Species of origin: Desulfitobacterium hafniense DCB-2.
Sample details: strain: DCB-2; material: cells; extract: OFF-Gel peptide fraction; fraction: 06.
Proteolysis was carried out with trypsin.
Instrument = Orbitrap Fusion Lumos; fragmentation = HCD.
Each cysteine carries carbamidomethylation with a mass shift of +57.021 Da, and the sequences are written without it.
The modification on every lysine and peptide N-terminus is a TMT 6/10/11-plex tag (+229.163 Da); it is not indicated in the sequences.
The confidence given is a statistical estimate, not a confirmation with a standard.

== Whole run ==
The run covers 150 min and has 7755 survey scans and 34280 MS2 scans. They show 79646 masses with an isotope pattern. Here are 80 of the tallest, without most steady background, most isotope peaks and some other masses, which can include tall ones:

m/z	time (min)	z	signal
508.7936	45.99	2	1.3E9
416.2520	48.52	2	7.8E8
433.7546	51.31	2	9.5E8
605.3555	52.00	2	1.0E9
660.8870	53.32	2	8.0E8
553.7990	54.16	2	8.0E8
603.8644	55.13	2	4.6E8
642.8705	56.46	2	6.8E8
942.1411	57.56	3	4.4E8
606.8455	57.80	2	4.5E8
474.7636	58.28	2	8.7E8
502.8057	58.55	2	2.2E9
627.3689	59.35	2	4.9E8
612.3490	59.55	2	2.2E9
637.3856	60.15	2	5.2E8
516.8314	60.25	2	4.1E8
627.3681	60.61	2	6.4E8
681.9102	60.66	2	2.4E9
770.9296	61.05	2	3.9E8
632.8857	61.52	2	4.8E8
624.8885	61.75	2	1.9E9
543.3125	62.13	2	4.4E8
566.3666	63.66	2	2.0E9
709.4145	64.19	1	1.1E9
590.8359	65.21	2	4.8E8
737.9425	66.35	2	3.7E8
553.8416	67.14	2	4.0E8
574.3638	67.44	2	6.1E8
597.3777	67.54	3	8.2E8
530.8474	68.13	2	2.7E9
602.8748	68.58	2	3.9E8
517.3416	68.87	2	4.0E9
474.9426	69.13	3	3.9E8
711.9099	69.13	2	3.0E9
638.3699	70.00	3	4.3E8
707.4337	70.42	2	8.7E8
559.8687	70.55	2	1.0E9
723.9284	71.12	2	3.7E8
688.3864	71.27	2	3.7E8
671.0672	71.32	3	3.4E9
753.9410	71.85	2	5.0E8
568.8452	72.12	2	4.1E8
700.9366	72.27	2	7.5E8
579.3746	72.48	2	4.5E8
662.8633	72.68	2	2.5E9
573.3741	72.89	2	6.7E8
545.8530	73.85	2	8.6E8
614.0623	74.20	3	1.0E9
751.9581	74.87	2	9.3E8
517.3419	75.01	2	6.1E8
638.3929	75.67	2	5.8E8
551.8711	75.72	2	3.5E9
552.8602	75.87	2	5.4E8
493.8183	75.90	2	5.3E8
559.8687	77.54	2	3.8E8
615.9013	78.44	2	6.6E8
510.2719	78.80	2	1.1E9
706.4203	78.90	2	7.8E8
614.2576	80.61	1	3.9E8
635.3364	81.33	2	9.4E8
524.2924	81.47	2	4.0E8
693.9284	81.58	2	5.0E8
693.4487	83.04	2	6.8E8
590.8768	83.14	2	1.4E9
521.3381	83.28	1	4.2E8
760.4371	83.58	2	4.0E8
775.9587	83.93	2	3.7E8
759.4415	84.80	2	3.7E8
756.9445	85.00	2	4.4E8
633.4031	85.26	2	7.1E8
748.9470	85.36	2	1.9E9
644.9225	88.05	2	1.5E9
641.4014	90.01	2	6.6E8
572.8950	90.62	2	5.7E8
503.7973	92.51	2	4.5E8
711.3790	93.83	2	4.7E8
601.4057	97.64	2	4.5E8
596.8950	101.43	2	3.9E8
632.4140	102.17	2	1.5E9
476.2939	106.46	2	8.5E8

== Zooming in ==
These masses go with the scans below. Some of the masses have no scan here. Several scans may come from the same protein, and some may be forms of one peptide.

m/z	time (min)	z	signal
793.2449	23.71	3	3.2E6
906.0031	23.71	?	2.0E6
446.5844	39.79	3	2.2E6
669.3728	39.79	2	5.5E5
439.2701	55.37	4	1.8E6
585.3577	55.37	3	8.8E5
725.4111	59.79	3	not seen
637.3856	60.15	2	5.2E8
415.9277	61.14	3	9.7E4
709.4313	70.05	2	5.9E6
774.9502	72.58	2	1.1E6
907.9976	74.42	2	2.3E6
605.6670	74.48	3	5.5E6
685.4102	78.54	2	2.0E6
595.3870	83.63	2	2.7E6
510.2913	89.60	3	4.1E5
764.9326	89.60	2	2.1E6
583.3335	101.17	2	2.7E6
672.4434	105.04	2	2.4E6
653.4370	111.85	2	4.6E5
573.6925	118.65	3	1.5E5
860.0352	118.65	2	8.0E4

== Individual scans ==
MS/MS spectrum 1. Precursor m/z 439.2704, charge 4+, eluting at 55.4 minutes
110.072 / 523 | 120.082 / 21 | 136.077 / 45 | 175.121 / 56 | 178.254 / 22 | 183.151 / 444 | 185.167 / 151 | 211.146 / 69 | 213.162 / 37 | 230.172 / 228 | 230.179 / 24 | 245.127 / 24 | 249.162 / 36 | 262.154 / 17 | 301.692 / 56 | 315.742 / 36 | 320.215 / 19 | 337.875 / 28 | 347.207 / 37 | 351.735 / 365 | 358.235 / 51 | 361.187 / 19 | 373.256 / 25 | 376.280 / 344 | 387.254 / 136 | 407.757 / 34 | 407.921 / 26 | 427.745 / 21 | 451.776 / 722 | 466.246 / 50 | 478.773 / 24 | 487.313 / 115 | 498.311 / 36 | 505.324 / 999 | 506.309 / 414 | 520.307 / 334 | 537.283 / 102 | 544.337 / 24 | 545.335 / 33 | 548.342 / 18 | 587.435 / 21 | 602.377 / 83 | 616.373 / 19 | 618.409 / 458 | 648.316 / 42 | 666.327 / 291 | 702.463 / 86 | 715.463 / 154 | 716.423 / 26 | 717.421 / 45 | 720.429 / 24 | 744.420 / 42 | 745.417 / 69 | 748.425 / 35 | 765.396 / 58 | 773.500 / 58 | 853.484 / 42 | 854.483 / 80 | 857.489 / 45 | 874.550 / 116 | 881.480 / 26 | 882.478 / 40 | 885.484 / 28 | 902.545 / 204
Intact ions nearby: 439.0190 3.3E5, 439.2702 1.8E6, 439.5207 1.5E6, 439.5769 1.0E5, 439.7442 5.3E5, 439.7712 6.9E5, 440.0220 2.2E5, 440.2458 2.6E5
Marked peaks: 376.280: y_1 +K, 505.324: y_2 +E, 618.409: y_3 +I, 715.463: y_4 +P, 358.235: y_4++, 587.435: b_1 +K, 702.463: b_2 +D, 351.735: b_2++, 773.500: b_3 +A, 387.254: b_3++, 902.545: b_4 +E, 451.776: b_4++, 520.307: b_5++ +H, 347.207: b_5+++, 487.313: y_2-H2O, 616.373: b_7-H2O++, 874.550: a_4, 183.151: internal-PI-CO, 211.146: internal-PI, 110.072: imm(H), 230.172: tag ion
Suggested sequence: KDAEHPIEK - 0.99
Protein: Ketol-acid reductoisomerase (NADP(+)) (ilvC, B8FU98)

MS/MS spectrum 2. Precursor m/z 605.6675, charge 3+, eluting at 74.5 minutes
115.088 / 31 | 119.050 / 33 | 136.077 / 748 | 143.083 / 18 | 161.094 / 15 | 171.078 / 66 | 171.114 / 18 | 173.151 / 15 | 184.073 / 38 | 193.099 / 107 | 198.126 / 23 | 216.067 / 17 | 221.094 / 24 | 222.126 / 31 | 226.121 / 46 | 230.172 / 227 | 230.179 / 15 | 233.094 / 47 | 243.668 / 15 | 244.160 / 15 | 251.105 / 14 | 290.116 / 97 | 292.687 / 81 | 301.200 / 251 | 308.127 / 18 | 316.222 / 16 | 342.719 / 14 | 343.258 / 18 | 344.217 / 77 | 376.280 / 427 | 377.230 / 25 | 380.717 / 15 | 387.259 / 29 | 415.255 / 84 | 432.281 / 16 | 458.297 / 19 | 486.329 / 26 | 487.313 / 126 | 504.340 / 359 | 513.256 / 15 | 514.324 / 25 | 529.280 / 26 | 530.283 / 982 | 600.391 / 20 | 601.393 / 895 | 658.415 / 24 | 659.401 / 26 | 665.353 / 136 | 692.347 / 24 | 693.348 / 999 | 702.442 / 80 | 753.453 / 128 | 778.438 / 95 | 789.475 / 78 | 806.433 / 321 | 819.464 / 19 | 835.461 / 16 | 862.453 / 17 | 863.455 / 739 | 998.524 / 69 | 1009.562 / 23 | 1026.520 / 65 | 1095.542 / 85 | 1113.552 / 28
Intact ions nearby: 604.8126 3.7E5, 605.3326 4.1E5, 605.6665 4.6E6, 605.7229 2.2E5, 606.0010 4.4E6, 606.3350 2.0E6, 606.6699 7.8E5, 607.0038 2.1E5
Marked peaks: 376.280: y_1 +K, 504.340: y_2 +Q, 601.393: y_3 +P, 301.200: y_3++, 702.442: y_4 +T, 789.475: y_5 +S, 1009.562: y_7 +GY, 344.217: b_1 +N, 415.255: b_2 +A, 530.283: b_3 +D, 693.348: b_4 +Y, 806.433: b_5 +I, 863.455: b_6 +G, 1026.520: b_7 +Y, 1113.552: b_8 +S, 486.329: y_2-H2O, 487.313: y_2-NH3, 244.160: y_2-NH3++, 292.687: y_3-NH3++, 342.719: y_4-H2O++, 513.256: b_3-NH3, 1095.542: b_8-H2O, 316.222: a_1, 387.259: a_2, 665.353: a_4, 778.438: a_5, 835.461: a_6, 998.524: a_7, 171.114: internal-IG, 193.099: internal-GY-CO, 198.126: internal-PQ-CO, 221.094: internal-GY, 226.121: internal-PQ, 233.094: internal-YS-H2O, 251.105: internal-YS, 290.116: internal-GYS-H2O, 308.127: internal-GYS, 136.077: imm(Y), 230.172: tag ion
Suggested sequence: NADYIGYSTPQK - 0.99
Protein: Extracellular solute-binding protein family 1 (Dhaf_2583, B8FVA1)

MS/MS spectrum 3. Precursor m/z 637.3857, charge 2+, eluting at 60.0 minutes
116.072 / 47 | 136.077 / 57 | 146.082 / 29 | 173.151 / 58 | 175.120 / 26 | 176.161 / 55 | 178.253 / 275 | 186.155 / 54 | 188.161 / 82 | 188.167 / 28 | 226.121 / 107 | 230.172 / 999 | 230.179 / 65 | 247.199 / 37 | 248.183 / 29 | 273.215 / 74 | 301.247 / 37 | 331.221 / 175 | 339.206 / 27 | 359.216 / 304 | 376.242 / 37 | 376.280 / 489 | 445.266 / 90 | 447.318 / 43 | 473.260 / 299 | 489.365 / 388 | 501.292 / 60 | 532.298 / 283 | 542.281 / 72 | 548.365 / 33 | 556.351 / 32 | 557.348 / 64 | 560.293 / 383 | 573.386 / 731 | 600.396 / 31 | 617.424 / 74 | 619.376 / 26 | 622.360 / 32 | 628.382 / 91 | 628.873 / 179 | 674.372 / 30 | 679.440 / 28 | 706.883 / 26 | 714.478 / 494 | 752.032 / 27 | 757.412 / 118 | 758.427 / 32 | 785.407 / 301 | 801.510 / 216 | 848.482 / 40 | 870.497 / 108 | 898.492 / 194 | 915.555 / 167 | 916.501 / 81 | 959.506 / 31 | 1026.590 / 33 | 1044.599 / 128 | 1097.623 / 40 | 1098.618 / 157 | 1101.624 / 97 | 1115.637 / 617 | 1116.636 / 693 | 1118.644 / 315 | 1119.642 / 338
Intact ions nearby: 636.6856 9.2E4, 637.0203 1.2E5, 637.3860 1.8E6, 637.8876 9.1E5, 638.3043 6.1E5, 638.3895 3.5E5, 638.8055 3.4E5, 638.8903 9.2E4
Marked peaks: 376.280: y_1 +K, 489.365: y_2 +L, 617.424: y_3 +Q, 714.478: y_4 +P, 801.510: y_5 +S, 915.555: y_6 +N, 359.216: b_1 +E, 473.260: b_2 +N, 560.293: b_3 +S, 785.407: b_5 +PQ, 898.492: b_6 +L, 600.396: y_3-NH3, 542.281: b_3-H2O, 331.221: a_1, 445.266: a_2, 532.298: a_3, 757.412: a_5, 870.497: a_6, 628.382: precursor-H2O++, 628.873: precursor-NH3++, 226.121: internal-PQ, 339.206: internal-PQL, 230.172: tag ion
Suggested sequence: ENSPQLK - 0.99
Protein: ATP-dependent DNA helicase RecG (Dhaf_3834, B8FS62)

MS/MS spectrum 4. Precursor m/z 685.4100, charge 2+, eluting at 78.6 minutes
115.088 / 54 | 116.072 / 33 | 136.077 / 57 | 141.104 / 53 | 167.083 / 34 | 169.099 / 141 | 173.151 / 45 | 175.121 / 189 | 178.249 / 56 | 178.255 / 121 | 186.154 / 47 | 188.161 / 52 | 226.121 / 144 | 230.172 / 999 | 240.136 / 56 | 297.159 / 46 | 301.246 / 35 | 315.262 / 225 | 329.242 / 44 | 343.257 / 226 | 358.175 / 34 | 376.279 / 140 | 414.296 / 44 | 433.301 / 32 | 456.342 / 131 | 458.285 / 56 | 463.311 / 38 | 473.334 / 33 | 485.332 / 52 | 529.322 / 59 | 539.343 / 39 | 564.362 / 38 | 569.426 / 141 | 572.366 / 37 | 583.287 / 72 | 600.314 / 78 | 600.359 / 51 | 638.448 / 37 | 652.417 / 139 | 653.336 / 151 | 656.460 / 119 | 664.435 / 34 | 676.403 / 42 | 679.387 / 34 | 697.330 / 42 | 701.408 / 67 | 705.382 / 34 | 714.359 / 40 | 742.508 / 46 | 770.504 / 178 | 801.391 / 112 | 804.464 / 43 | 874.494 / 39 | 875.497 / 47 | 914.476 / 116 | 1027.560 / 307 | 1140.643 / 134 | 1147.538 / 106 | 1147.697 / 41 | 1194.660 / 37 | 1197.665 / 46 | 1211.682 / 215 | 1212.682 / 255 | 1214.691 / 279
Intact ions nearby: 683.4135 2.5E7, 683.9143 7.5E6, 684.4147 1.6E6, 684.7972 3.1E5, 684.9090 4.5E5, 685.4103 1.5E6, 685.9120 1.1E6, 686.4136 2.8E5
Marked peaks: 175.121: y_1 +R, 600.314: y_5, 714.359: y_6 +N, 801.391: y_7 +S, 914.476: y_8 +L, 1027.560: y_9 +L, 343.257: b_1 +I, 456.342: b_2 +L, 569.426: b_3 +L, 656.460: b_4 +S, 770.504: b_5 +N, 358.175: y_3-NH3, 583.287: y_5-NH3, 697.330: y_6-NH3, 638.448: b_4-H2O, 315.262: a_1, 742.508: a_5, 676.403: precursor-H2O++, 297.159: internal-PQA, 230.172: tag ion
Suggested sequence: ILLSNPQAER - 0.99
Protein: Diguanylate cyclase and metal dependent phosphohydrolase (Dhaf_4565, B8FWR8)

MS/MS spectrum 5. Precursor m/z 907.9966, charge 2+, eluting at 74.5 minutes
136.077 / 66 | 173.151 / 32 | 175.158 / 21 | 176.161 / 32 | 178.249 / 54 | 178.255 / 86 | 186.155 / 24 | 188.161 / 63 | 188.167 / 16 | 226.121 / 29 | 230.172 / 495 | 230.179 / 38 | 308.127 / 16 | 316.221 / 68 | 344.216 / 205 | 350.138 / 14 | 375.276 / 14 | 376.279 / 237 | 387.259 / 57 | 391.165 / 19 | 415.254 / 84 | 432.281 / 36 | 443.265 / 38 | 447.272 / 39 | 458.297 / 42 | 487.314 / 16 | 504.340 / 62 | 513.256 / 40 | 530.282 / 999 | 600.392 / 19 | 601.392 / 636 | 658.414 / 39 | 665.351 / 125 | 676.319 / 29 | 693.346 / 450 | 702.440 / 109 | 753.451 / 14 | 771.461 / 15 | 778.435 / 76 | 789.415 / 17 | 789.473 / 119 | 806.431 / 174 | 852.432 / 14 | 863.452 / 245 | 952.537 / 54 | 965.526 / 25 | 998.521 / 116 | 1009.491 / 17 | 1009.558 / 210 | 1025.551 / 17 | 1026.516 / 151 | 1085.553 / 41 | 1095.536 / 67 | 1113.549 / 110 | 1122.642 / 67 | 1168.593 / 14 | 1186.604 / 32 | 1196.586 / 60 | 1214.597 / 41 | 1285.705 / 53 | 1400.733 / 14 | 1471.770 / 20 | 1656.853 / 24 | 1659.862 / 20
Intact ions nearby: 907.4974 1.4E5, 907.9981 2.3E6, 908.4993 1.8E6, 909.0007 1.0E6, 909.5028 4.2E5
Same neutral mass as scan 2, in a different charge state and at about the same time. The peaks in common include scan 2's b_7, b_8, y_1, y_2, y_3, y_4, y_5 and y_7.
Marked peaks: 376.279: y_1 +K, 504.340: y_2 +Q, 601.392: y_3 +P, 702.440: y_4 +T, 789.473: y_5 +S, 952.537: y_6 +Y, 1009.558: y_7 +G, 1122.642: y_8 +I, 1285.705: y_9 +Y, 1400.733: y_10 +D, 1471.770: y_11 +A, 344.216: b_1 +N, 415.254: b_2 +A, 530.282: b_3 +D, 693.346: b_4 +Y, 806.431: b_5 +I, 863.452: b_6 +G, 1026.516: b_7 +Y, 1113.549: b_8 +S, 1214.597: b_9 +T, 487.314: y_2-NH3, 771.461: y_5-H2O, 513.256: b_3-NH3, 676.319: b_4-NH3, 1009.491: b_7-NH3, 1095.536: b_8-H2O, 1196.586: b_9-H2O, 316.221: a_1, 387.259: a_2, 665.351: a_4, 778.435: a_5, 998.521: a_7, 1085.553: a_8, 1186.604: a_9, 226.121: internal-PQ, 308.127: internal-GYS, 350.138: internal-ADY, 136.077: imm(Y), 230.172: tag ion
Suggested sequence: NADYIGYSTPQK - 0.99
Protein: Extracellular solute-binding protein family 1 (Dhaf_2583, B8FVA1)

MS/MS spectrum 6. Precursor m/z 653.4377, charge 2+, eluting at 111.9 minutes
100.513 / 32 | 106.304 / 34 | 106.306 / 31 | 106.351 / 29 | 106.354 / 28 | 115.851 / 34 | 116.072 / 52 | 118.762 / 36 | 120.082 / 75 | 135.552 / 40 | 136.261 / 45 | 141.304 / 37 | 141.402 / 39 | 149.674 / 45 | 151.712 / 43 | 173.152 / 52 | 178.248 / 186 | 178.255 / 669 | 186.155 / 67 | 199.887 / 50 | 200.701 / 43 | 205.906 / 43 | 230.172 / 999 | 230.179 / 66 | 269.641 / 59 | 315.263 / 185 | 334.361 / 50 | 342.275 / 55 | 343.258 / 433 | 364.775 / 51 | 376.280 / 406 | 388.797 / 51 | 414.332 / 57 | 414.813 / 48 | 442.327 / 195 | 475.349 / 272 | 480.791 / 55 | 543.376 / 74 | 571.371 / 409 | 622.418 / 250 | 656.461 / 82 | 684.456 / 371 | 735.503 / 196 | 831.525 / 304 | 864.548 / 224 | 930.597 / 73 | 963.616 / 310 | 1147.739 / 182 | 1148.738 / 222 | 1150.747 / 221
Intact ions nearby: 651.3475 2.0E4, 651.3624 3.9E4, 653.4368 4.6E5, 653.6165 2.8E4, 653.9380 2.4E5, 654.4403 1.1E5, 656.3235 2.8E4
Marked peaks: 376.280: y_1 +K, 475.349: y_2 +V, 622.418: y_3 +F, 735.503: y_4 +L, 864.548: y_5 +E, 963.616: y_6 +V, 343.258: b_1 +I, 442.327: b_2 +V, 571.371: b_3 +E, 684.456: b_4 +L, 831.525: b_5 +F, 930.597: b_6 +V, 315.263: a_1, 414.332: a_2, 543.376: a_3, 656.461: a_4, 120.082: imm(F), 230.172: tag ion
Suggested sequence: IVELFVK - 0.99
Protein: Diguanylate cyclase and metal dependent phosphohydrolase (Dhaf_4565, B8FWR8)

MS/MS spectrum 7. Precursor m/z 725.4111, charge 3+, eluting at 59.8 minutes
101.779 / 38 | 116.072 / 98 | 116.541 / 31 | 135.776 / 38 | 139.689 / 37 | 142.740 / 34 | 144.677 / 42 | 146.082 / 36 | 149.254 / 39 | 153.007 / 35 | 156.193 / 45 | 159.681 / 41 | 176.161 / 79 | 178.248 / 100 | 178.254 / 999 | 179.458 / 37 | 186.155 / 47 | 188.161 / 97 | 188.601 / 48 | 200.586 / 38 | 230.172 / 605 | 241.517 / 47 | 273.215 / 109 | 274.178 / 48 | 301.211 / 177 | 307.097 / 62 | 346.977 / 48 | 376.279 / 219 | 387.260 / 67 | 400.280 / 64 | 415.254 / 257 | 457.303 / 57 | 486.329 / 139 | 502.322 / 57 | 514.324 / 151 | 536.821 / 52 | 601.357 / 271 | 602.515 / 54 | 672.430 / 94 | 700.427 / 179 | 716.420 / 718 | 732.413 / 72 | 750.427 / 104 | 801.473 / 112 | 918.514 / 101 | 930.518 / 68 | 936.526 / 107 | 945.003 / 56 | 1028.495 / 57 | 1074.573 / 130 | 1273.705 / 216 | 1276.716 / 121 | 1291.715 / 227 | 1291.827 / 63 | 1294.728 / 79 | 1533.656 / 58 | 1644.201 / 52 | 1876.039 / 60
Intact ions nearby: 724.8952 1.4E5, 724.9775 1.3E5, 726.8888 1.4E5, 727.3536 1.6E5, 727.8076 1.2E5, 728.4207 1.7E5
Marked peaks: nothing assigned
Suggested sequence: unknown

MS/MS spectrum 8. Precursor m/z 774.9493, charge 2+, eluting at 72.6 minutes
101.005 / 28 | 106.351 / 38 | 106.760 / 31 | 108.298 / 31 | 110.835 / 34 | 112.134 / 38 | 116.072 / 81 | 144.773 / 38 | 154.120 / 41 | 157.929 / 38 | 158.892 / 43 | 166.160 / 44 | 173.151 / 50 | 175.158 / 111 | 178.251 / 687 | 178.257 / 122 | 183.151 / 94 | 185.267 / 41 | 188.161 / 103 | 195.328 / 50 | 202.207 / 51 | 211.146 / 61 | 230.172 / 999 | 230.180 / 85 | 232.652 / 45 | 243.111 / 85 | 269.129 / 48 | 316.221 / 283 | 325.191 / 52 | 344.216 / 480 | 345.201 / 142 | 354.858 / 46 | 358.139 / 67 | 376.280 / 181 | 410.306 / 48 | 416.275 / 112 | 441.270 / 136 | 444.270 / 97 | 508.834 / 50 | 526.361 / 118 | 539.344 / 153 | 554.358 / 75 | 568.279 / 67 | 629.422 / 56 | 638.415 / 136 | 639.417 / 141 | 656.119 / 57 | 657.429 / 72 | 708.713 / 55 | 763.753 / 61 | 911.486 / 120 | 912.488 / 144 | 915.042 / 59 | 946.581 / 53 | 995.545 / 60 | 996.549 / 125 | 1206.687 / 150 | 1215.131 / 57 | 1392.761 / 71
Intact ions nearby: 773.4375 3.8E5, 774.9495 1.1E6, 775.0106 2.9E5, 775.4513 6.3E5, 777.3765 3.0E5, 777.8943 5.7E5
Marked peaks: 376.280: y_1 +K, 539.344: y_2 +Y, 638.415: y_3 +V, 995.545: y_6 +NQD, 344.216: b_1 +N, 441.270: b_2 +P, 554.358: b_3 +I, 911.486: b_6 +NQD, 316.221: a_1, 526.361: a_3, 325.191: internal-PIN, 358.139: internal-NQD, 568.279: internal-PINQD, 230.172: tag ion
Suggested sequence: NPINQDVYK - 0.80
Protein: Molydopterin dinucleotide-binding region (Dhaf_1904, B8FQQ5), if the peptide is right

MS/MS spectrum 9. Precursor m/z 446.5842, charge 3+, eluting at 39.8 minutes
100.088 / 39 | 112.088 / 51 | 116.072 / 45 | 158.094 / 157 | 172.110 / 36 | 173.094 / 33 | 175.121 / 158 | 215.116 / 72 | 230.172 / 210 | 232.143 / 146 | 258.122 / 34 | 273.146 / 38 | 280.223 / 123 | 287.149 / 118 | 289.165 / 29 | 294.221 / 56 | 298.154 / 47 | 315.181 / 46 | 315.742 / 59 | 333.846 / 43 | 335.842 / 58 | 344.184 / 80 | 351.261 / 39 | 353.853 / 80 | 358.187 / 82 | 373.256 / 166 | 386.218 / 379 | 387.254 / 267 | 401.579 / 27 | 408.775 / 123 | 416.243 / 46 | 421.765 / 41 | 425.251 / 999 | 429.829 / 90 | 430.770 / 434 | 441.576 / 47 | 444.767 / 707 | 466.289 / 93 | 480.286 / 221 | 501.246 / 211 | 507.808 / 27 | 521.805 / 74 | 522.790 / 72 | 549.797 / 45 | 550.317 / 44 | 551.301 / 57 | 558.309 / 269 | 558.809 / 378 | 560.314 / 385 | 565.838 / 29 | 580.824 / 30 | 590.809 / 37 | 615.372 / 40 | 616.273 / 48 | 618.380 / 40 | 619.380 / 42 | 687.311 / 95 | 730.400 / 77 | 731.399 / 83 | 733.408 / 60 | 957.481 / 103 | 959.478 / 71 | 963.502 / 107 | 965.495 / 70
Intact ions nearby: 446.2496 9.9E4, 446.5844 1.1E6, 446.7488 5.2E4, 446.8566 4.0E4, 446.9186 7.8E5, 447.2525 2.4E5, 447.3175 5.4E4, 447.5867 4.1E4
Marked peaks: 175.121: y_1 +R, 232.143: y_2 +G, 294.221: b_1++ +K, 387.254: b_3++ +AD, 444.767: b_4++ +D, 480.286: b_5++ +A, 158.094: y_1-NH3, 215.116: y_2-NH3, 315.181: y_3-CH4SO, 386.218: y_4-CH4SO, 501.246: y_5-CH4SO, 616.273: y_6-CH4SO, 687.311: y_7-CH4SO, 425.251: precursor-CH4SO+++, 112.088: imm(R-NH3), 230.172: tag ion
Suggested sequence: KADDAM[Oxidation]GR - 0.99
Protein: Diguanylate cyclase and metal dependent phosphohydrolase (Dhaf_4565, B8FWR8)

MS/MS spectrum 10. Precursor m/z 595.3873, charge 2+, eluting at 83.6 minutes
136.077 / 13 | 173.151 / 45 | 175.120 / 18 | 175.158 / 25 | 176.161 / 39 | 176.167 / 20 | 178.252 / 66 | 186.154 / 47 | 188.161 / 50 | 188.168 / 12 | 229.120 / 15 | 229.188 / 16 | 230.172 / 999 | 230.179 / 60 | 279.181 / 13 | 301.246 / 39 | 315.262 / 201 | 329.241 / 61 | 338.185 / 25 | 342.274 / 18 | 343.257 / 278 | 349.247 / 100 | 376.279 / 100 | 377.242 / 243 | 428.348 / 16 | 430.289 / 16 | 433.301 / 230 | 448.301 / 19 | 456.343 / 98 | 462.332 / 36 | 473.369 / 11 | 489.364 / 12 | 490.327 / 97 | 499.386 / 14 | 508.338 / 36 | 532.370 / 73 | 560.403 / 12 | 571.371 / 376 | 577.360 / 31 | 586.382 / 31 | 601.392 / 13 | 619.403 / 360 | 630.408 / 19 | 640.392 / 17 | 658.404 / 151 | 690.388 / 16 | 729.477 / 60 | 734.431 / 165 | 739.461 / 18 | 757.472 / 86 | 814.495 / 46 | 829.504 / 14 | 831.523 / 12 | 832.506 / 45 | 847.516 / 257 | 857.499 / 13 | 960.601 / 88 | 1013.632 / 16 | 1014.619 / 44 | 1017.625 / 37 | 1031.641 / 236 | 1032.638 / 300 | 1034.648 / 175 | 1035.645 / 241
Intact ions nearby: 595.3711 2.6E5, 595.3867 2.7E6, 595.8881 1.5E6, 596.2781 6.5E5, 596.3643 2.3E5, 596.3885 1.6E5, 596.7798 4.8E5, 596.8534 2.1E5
Marked peaks: 376.279: y_1 +K, 433.301: y_2 +G, 532.370: y_3 +V, 619.403: y_4 +S, 734.431: y_5 +D, 847.516: y_6 +L, 343.257: b_1 +I, 456.343: b_2 +L, 571.371: b_3 +D, 658.404: b_4 +S, 757.472: b_5 +V, 814.495: b_6 +G, 601.392: y_4-H2O, 829.504: y_6-H2O, 640.392: b_4-H2O, 739.461: b_5-H2O, 315.262: a_1, 428.348: a_2, 630.408: a_4, 729.477: a_5, 586.382: precursor-H2O++, 229.120: internal-LD, 230.172: tag ion
Suggested sequence: ILDSVGK - 0.99
Protein: Branched-chain amino acid transport system carrier protein (Dhaf_2270, B8FSU0)

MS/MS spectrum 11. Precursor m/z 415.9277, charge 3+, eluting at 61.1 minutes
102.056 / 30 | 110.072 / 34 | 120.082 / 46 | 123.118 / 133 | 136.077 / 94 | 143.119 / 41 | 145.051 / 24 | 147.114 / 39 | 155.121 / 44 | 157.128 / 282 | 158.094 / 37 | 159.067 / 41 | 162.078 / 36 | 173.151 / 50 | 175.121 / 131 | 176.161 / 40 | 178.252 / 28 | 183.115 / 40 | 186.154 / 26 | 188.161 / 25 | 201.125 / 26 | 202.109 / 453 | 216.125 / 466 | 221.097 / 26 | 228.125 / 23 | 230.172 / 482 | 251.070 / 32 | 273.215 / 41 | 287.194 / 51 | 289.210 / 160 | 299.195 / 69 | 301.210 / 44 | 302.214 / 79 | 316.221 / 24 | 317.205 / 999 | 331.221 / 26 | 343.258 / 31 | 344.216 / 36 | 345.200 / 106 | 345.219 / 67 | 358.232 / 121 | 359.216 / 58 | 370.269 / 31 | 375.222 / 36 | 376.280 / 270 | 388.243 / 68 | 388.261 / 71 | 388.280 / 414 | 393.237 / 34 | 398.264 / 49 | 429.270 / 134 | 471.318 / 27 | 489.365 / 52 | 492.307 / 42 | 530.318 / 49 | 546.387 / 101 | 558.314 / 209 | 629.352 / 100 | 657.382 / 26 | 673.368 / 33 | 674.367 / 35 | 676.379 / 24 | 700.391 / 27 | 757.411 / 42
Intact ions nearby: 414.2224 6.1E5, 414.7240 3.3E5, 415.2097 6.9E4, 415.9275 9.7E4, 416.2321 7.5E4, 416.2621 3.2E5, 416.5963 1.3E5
Marked peaks: 376.280: y_1 +K, 489.365: y_2 +L, 546.387: y_3 +G, 358.232: b_1 +Q, 429.270: b_2 +A, 558.314: b_3 +E, 629.352: b_4 +A, 700.391: b_5 +A, 757.411: b_6 +G, 530.318: a_3, 102.056: imm(E), 230.172: tag ion
Suggested sequence: QAEAAGLK - 0.99
Protein: Ketol-acid reductoisomerase (NADP(+)) (ilvC, B8FU98)

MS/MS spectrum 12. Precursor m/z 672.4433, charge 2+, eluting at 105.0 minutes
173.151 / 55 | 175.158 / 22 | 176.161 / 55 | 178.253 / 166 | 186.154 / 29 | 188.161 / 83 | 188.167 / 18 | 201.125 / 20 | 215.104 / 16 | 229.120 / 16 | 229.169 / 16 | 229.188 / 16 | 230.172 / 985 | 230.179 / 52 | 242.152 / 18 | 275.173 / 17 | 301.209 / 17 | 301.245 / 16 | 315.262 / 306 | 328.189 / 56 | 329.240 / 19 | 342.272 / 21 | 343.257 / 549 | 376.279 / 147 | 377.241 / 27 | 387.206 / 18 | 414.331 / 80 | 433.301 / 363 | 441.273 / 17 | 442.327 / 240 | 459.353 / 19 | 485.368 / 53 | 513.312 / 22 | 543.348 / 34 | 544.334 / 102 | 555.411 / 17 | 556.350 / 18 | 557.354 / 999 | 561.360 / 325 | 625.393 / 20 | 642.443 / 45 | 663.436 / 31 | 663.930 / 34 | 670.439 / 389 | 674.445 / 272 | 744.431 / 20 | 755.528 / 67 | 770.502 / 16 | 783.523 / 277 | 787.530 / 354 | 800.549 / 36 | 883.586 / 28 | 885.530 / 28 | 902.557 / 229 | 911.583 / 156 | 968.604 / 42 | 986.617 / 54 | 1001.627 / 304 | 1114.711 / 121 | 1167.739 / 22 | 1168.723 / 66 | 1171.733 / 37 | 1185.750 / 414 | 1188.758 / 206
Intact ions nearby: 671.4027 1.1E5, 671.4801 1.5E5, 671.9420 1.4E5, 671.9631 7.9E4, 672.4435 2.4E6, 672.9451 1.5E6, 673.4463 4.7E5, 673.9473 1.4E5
Marked peaks: 376.279: y_1 +K, 433.301: y_2 +G, 902.557: y_6, 1001.627: y_7 +V, 343.257: b_1 +I, 442.327: b_2 +V, 555.411: b_3 +I, 911.583: b_6 +LNE, 968.604: b_7 +G, 544.334: y_3-H2O, 885.530: y_6-NH3, 315.262: a_1, 414.331: a_2, 883.586: a_6, 663.436: precursor-H2O++, 663.930: precursor-NH3++, 230.172: tag ion
Suggested sequence: IVILNEGK - 0.30
Protein: Sulfate ABC transporter, ATPase subunit (Dhaf_4115, B8FTN2), if the peptide is right

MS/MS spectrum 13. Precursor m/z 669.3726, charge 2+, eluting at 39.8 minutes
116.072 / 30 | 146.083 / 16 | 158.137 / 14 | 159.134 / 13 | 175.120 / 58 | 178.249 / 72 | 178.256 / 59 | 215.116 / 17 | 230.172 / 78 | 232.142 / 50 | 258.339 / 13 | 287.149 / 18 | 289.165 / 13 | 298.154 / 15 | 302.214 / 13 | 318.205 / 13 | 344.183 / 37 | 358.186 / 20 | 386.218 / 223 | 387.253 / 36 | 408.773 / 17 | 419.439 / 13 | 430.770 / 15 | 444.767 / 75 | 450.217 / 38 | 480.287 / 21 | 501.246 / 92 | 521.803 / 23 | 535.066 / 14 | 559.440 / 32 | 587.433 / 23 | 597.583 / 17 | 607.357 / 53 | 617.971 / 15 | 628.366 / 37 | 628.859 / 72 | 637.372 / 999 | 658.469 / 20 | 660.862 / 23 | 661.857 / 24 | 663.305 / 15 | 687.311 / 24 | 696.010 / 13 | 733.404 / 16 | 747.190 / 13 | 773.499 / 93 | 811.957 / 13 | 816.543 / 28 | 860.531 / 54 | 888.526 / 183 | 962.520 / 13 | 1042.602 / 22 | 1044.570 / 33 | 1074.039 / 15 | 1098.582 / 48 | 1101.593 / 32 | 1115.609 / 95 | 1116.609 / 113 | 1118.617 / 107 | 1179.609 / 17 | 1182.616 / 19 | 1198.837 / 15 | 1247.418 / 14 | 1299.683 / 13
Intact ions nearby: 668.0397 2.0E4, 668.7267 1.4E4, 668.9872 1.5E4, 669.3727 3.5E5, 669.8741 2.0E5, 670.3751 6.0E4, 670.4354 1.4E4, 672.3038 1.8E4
The same neutral mass as scan 9, at another charge and at about the same time. Recurring here: scan 9's b_4++, b_5++, y_1 and y_2.
Marked peaks: 175.120: y_1 +R, 232.142: y_2 +G, 450.217: y_4 +AM[Oxidation], 587.433: b_1 +K, 658.469: b_2 +A, 773.499: b_3 +D, 888.526: b_4 +D, 444.767: b_4++, 480.287: b_5++ +A, 215.116: y_2-NH3, 386.218: y_4-CH4SO, 501.246: y_5-CH4SO, 687.311: y_7-CH4SO, 1042.602: b_6-CH4SO, 559.440: a_1, 860.531: a_4, 637.372: precursor-CH4SO++, 660.862: precursor-NH3++, 230.172: tag ion
Suggested sequence: KADDAM[Oxidation]GR - 0.99
Protein: Diguanylate cyclase and metal dependent phosphohydrolase (Dhaf_4565, B8FWR8)

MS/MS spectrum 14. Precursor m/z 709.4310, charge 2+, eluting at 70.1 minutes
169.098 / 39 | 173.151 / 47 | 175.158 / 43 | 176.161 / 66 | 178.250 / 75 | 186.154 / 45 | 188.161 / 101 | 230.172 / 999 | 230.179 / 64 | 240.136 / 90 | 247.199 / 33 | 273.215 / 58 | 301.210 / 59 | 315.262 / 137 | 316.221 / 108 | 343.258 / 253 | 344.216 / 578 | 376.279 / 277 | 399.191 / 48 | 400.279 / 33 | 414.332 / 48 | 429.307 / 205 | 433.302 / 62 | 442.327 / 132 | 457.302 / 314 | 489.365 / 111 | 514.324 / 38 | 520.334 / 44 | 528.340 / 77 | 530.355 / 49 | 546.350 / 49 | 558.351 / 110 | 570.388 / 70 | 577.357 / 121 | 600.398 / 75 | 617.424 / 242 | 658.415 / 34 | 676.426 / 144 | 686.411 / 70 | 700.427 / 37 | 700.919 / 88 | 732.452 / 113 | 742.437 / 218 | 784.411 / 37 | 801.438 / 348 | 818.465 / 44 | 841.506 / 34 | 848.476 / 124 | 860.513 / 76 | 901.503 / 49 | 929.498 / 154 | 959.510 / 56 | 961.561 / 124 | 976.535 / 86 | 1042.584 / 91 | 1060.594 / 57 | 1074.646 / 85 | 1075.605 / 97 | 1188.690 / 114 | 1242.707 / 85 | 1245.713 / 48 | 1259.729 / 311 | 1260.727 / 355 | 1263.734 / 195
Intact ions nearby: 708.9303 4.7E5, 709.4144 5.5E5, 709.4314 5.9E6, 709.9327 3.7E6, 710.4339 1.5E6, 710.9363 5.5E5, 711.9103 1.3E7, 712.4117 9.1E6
Marked peaks: 376.279: y_1 +K, 433.302: y_2 +G, 520.334: y_3 +S, 577.357: y_4 +G, 676.426: y_5 +V, 848.476: y_7 +GD, 976.535: y_8 +Q, 1075.605: y_9 +V, 343.258: b_1 +L, 442.327: b_2 +V, 570.388: b_3 +Q, 742.437: b_5 +GD, 841.506: b_6 +V, 1042.584: b_9 +GSG, 658.415: y_5-H2O, 959.510: y_8-NH3, 315.262: a_1, 414.332: a_2, 700.427: precursor-H2O++, 700.919: precursor-NH3++, 230.172: tag ion
Suggested sequence: LVQGDVGSGK - 0.99
Protein: ATP-dependent DNA helicase RecG (Dhaf_3834, B8FS62)

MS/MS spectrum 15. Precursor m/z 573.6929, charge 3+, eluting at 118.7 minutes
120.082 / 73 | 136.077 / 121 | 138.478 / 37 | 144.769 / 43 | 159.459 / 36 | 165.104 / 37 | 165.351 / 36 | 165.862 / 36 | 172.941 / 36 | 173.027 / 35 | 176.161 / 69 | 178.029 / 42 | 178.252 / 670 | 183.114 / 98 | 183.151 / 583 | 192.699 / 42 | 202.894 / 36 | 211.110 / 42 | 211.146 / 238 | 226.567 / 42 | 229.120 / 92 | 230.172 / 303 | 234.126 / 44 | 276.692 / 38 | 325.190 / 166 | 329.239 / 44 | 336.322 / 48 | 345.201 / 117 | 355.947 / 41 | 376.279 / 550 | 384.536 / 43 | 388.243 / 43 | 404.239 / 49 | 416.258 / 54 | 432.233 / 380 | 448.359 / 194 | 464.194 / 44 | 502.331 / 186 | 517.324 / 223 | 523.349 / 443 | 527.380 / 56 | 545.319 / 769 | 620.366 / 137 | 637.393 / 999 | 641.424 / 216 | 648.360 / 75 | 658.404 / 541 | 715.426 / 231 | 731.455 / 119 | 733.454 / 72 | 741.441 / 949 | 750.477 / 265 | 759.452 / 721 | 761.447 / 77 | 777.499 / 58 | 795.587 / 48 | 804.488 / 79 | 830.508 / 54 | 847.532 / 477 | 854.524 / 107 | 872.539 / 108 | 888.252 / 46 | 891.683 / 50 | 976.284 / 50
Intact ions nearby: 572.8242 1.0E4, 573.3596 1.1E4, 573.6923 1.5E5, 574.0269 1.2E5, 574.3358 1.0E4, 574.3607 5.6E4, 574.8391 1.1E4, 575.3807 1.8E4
Marked peaks: 376.279: y_1 +K, 523.349: y_2 +F, 637.393: y_3 +N, 750.477: y_4 +L, 847.532: y_5 +P, 345.201: b_1 +D, 432.233: b_2 +S, 545.319: b_3 +I, 658.404: b_4 +L, 759.452: b_5 +T, 872.539: b_6 +I, 620.366: y_3-NH3, 733.454: y_4-NH3, 830.508: y_5-NH3, 741.441: b_5-H2O, 854.524: b_6-H2O, 404.239: a_2, 517.324: a_3, 731.455: a_5, 183.151: internal-IP-CO, 211.146: internal-IP, 325.190: internal-PLN, 120.082: imm(F), 230.172: tag ion
Suggested sequence: DSILTIPLNFK - 0.99
Protein: Diguanylate cyclase and metal dependent phosphohydrolase (Dhaf_4565, B8FWR8)

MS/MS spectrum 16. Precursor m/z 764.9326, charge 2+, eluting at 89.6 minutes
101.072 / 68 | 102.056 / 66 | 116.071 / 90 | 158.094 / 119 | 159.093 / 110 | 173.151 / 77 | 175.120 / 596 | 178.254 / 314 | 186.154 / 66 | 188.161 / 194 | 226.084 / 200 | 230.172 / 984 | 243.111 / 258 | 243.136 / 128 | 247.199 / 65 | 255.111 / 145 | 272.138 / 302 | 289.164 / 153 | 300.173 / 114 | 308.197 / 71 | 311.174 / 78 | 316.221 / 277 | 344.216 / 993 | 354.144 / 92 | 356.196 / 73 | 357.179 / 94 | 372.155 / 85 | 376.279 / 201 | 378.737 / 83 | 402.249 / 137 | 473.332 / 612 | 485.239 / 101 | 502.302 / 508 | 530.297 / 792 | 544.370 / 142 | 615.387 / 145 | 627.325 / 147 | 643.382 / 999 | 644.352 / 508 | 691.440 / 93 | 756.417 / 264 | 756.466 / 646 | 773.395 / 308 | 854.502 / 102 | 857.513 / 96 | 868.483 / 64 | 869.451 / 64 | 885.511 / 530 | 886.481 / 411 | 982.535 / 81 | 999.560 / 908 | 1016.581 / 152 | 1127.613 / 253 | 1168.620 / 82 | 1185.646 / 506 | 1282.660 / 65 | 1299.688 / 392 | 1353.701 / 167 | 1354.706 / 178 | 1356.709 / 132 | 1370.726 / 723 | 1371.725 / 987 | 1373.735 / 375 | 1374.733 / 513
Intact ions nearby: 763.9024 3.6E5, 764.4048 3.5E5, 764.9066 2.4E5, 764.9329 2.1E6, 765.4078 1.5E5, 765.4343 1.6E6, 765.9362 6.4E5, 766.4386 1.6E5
Marked peaks: 175.120: y_1 +R, 289.164: y_2 +N, 402.249: y_3 +I, 644.352: y_5 +NQ, 773.395: y_6 +E, 886.481: y_7 +L, 1185.646: y_9 +WL, 344.216: b_1 +N, 530.297: b_2 +W, 643.382: b_3 +L, 756.466: b_4 +L, 885.511: b_5 +E, 999.560: b_6 +N, 1127.613: b_7 +Q, 158.094: y_1-NH3, 272.138: y_2-NH3, 627.325: y_5-NH3, 869.451: y_7-NH3, 1168.620: y_9-NH3, 868.483: b_5-NH3, 982.535: b_6-NH3, 316.221: a_1, 502.302: a_2, 615.387: a_3, 857.513: a_5, 756.417: precursor-NH3++, 243.111: internal-NQ, 243.136: internal-LE, 300.173: internal-WL, 354.144: internal-ENQ-H2O, 356.196: internal-NQI, 357.179: internal-LEN, 372.155: internal-ENQ, 485.239: internal-LENQ, 101.072: imm(Q), 102.056: imm(E), 159.093: imm(W), 230.172: tag ion
Suggested sequence: NWLLENQINR - 0.99
Protein: Ketol-acid reductoisomerase (NADP(+)) (ilvC, B8FU98)

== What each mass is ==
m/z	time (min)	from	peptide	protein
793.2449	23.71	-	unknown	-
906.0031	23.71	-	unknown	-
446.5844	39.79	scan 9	KADDAM[Oxidation]GR	Diguanylate cyclase and metal dependent phosphohydrolase (B8FWR8)
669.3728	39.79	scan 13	KADDAM[Oxidation]GR	Diguanylate cyclase and metal dependent phosphohydrolase (B8FWR8)
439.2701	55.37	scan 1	KDAEHPIEK	ilvC
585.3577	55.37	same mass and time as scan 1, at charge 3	KDAEHPIEK	ilvC
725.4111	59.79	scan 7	unknown	-
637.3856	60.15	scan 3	ENSPQLK	ATP-dependent DNA helicase RecG (B8FS62)
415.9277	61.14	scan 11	QAEAAGLK	ilvC
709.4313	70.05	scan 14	LVQGDVGSGK	ATP-dependent DNA helicase RecG (B8FS62)
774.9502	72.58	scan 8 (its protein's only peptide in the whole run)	NPINQDVYK (uncertain)	Molydopterin dinucleotide-binding region (B8FQQ5), if the peptide is right (rests on one peptide)
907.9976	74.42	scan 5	NADYIGYSTPQK	Extracellular solute-binding protein family 1 (B8FVA1)
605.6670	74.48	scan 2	NADYIGYSTPQK	Extracellular solute-binding protein family 1 (B8FVA1)
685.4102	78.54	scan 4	ILLSNPQAER	Diguanylate cyclase and metal dependent phosphohydrolase (B8FWR8)
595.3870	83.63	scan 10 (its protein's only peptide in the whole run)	ILDSVGK	Branched-chain amino acid transport system carrier protein (B8FSU0) (rests on one peptide)
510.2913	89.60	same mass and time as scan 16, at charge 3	NWLLENQINR	ilvC
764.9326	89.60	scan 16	NWLLENQINR	ilvC
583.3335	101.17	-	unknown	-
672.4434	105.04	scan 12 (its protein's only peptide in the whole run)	IVILNEGK (only a guess)	Sulfate ABC transporter, ATPase subunit (B8FTN2), if the peptide is right (rests on one peptide)
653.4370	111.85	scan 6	IVELFVK	Diguanylate cyclase and metal dependent phosphohydrolase (B8FWR8)
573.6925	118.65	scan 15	DSILTIPLNFK	Diguanylate cyclase and metal dependent phosphohydrolase (B8FWR8)
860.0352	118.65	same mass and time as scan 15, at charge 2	DSILTIPLNFK	Diguanylate cyclase and metal dependent phosphohydrolase (B8FWR8)

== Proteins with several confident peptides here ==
- Scans 1, 11 and 16: 3 peptides of Ketol-acid reductoisomerase (NADP(+)) (ilvC, B8FU98). These scans cover residues 56-63, 290-299 and 308-316 of its 333 residues.
- Scans 3 and 14: 2 peptides of ATP-dependent DNA helicase RecG (Dhaf_3834, B8FS62). These scans cover residues 366-372 and 413-422 of its 805 residues.
- Scans 4, 6, 9, 13 and 15: 4 peptides of Diguanylate cyclase and metal dependent phosphohydrolase (Dhaf_4565, B8FWR8). These scans cover residues 316-326, 399-408, 637-644 and 825-831 of its 833 residues.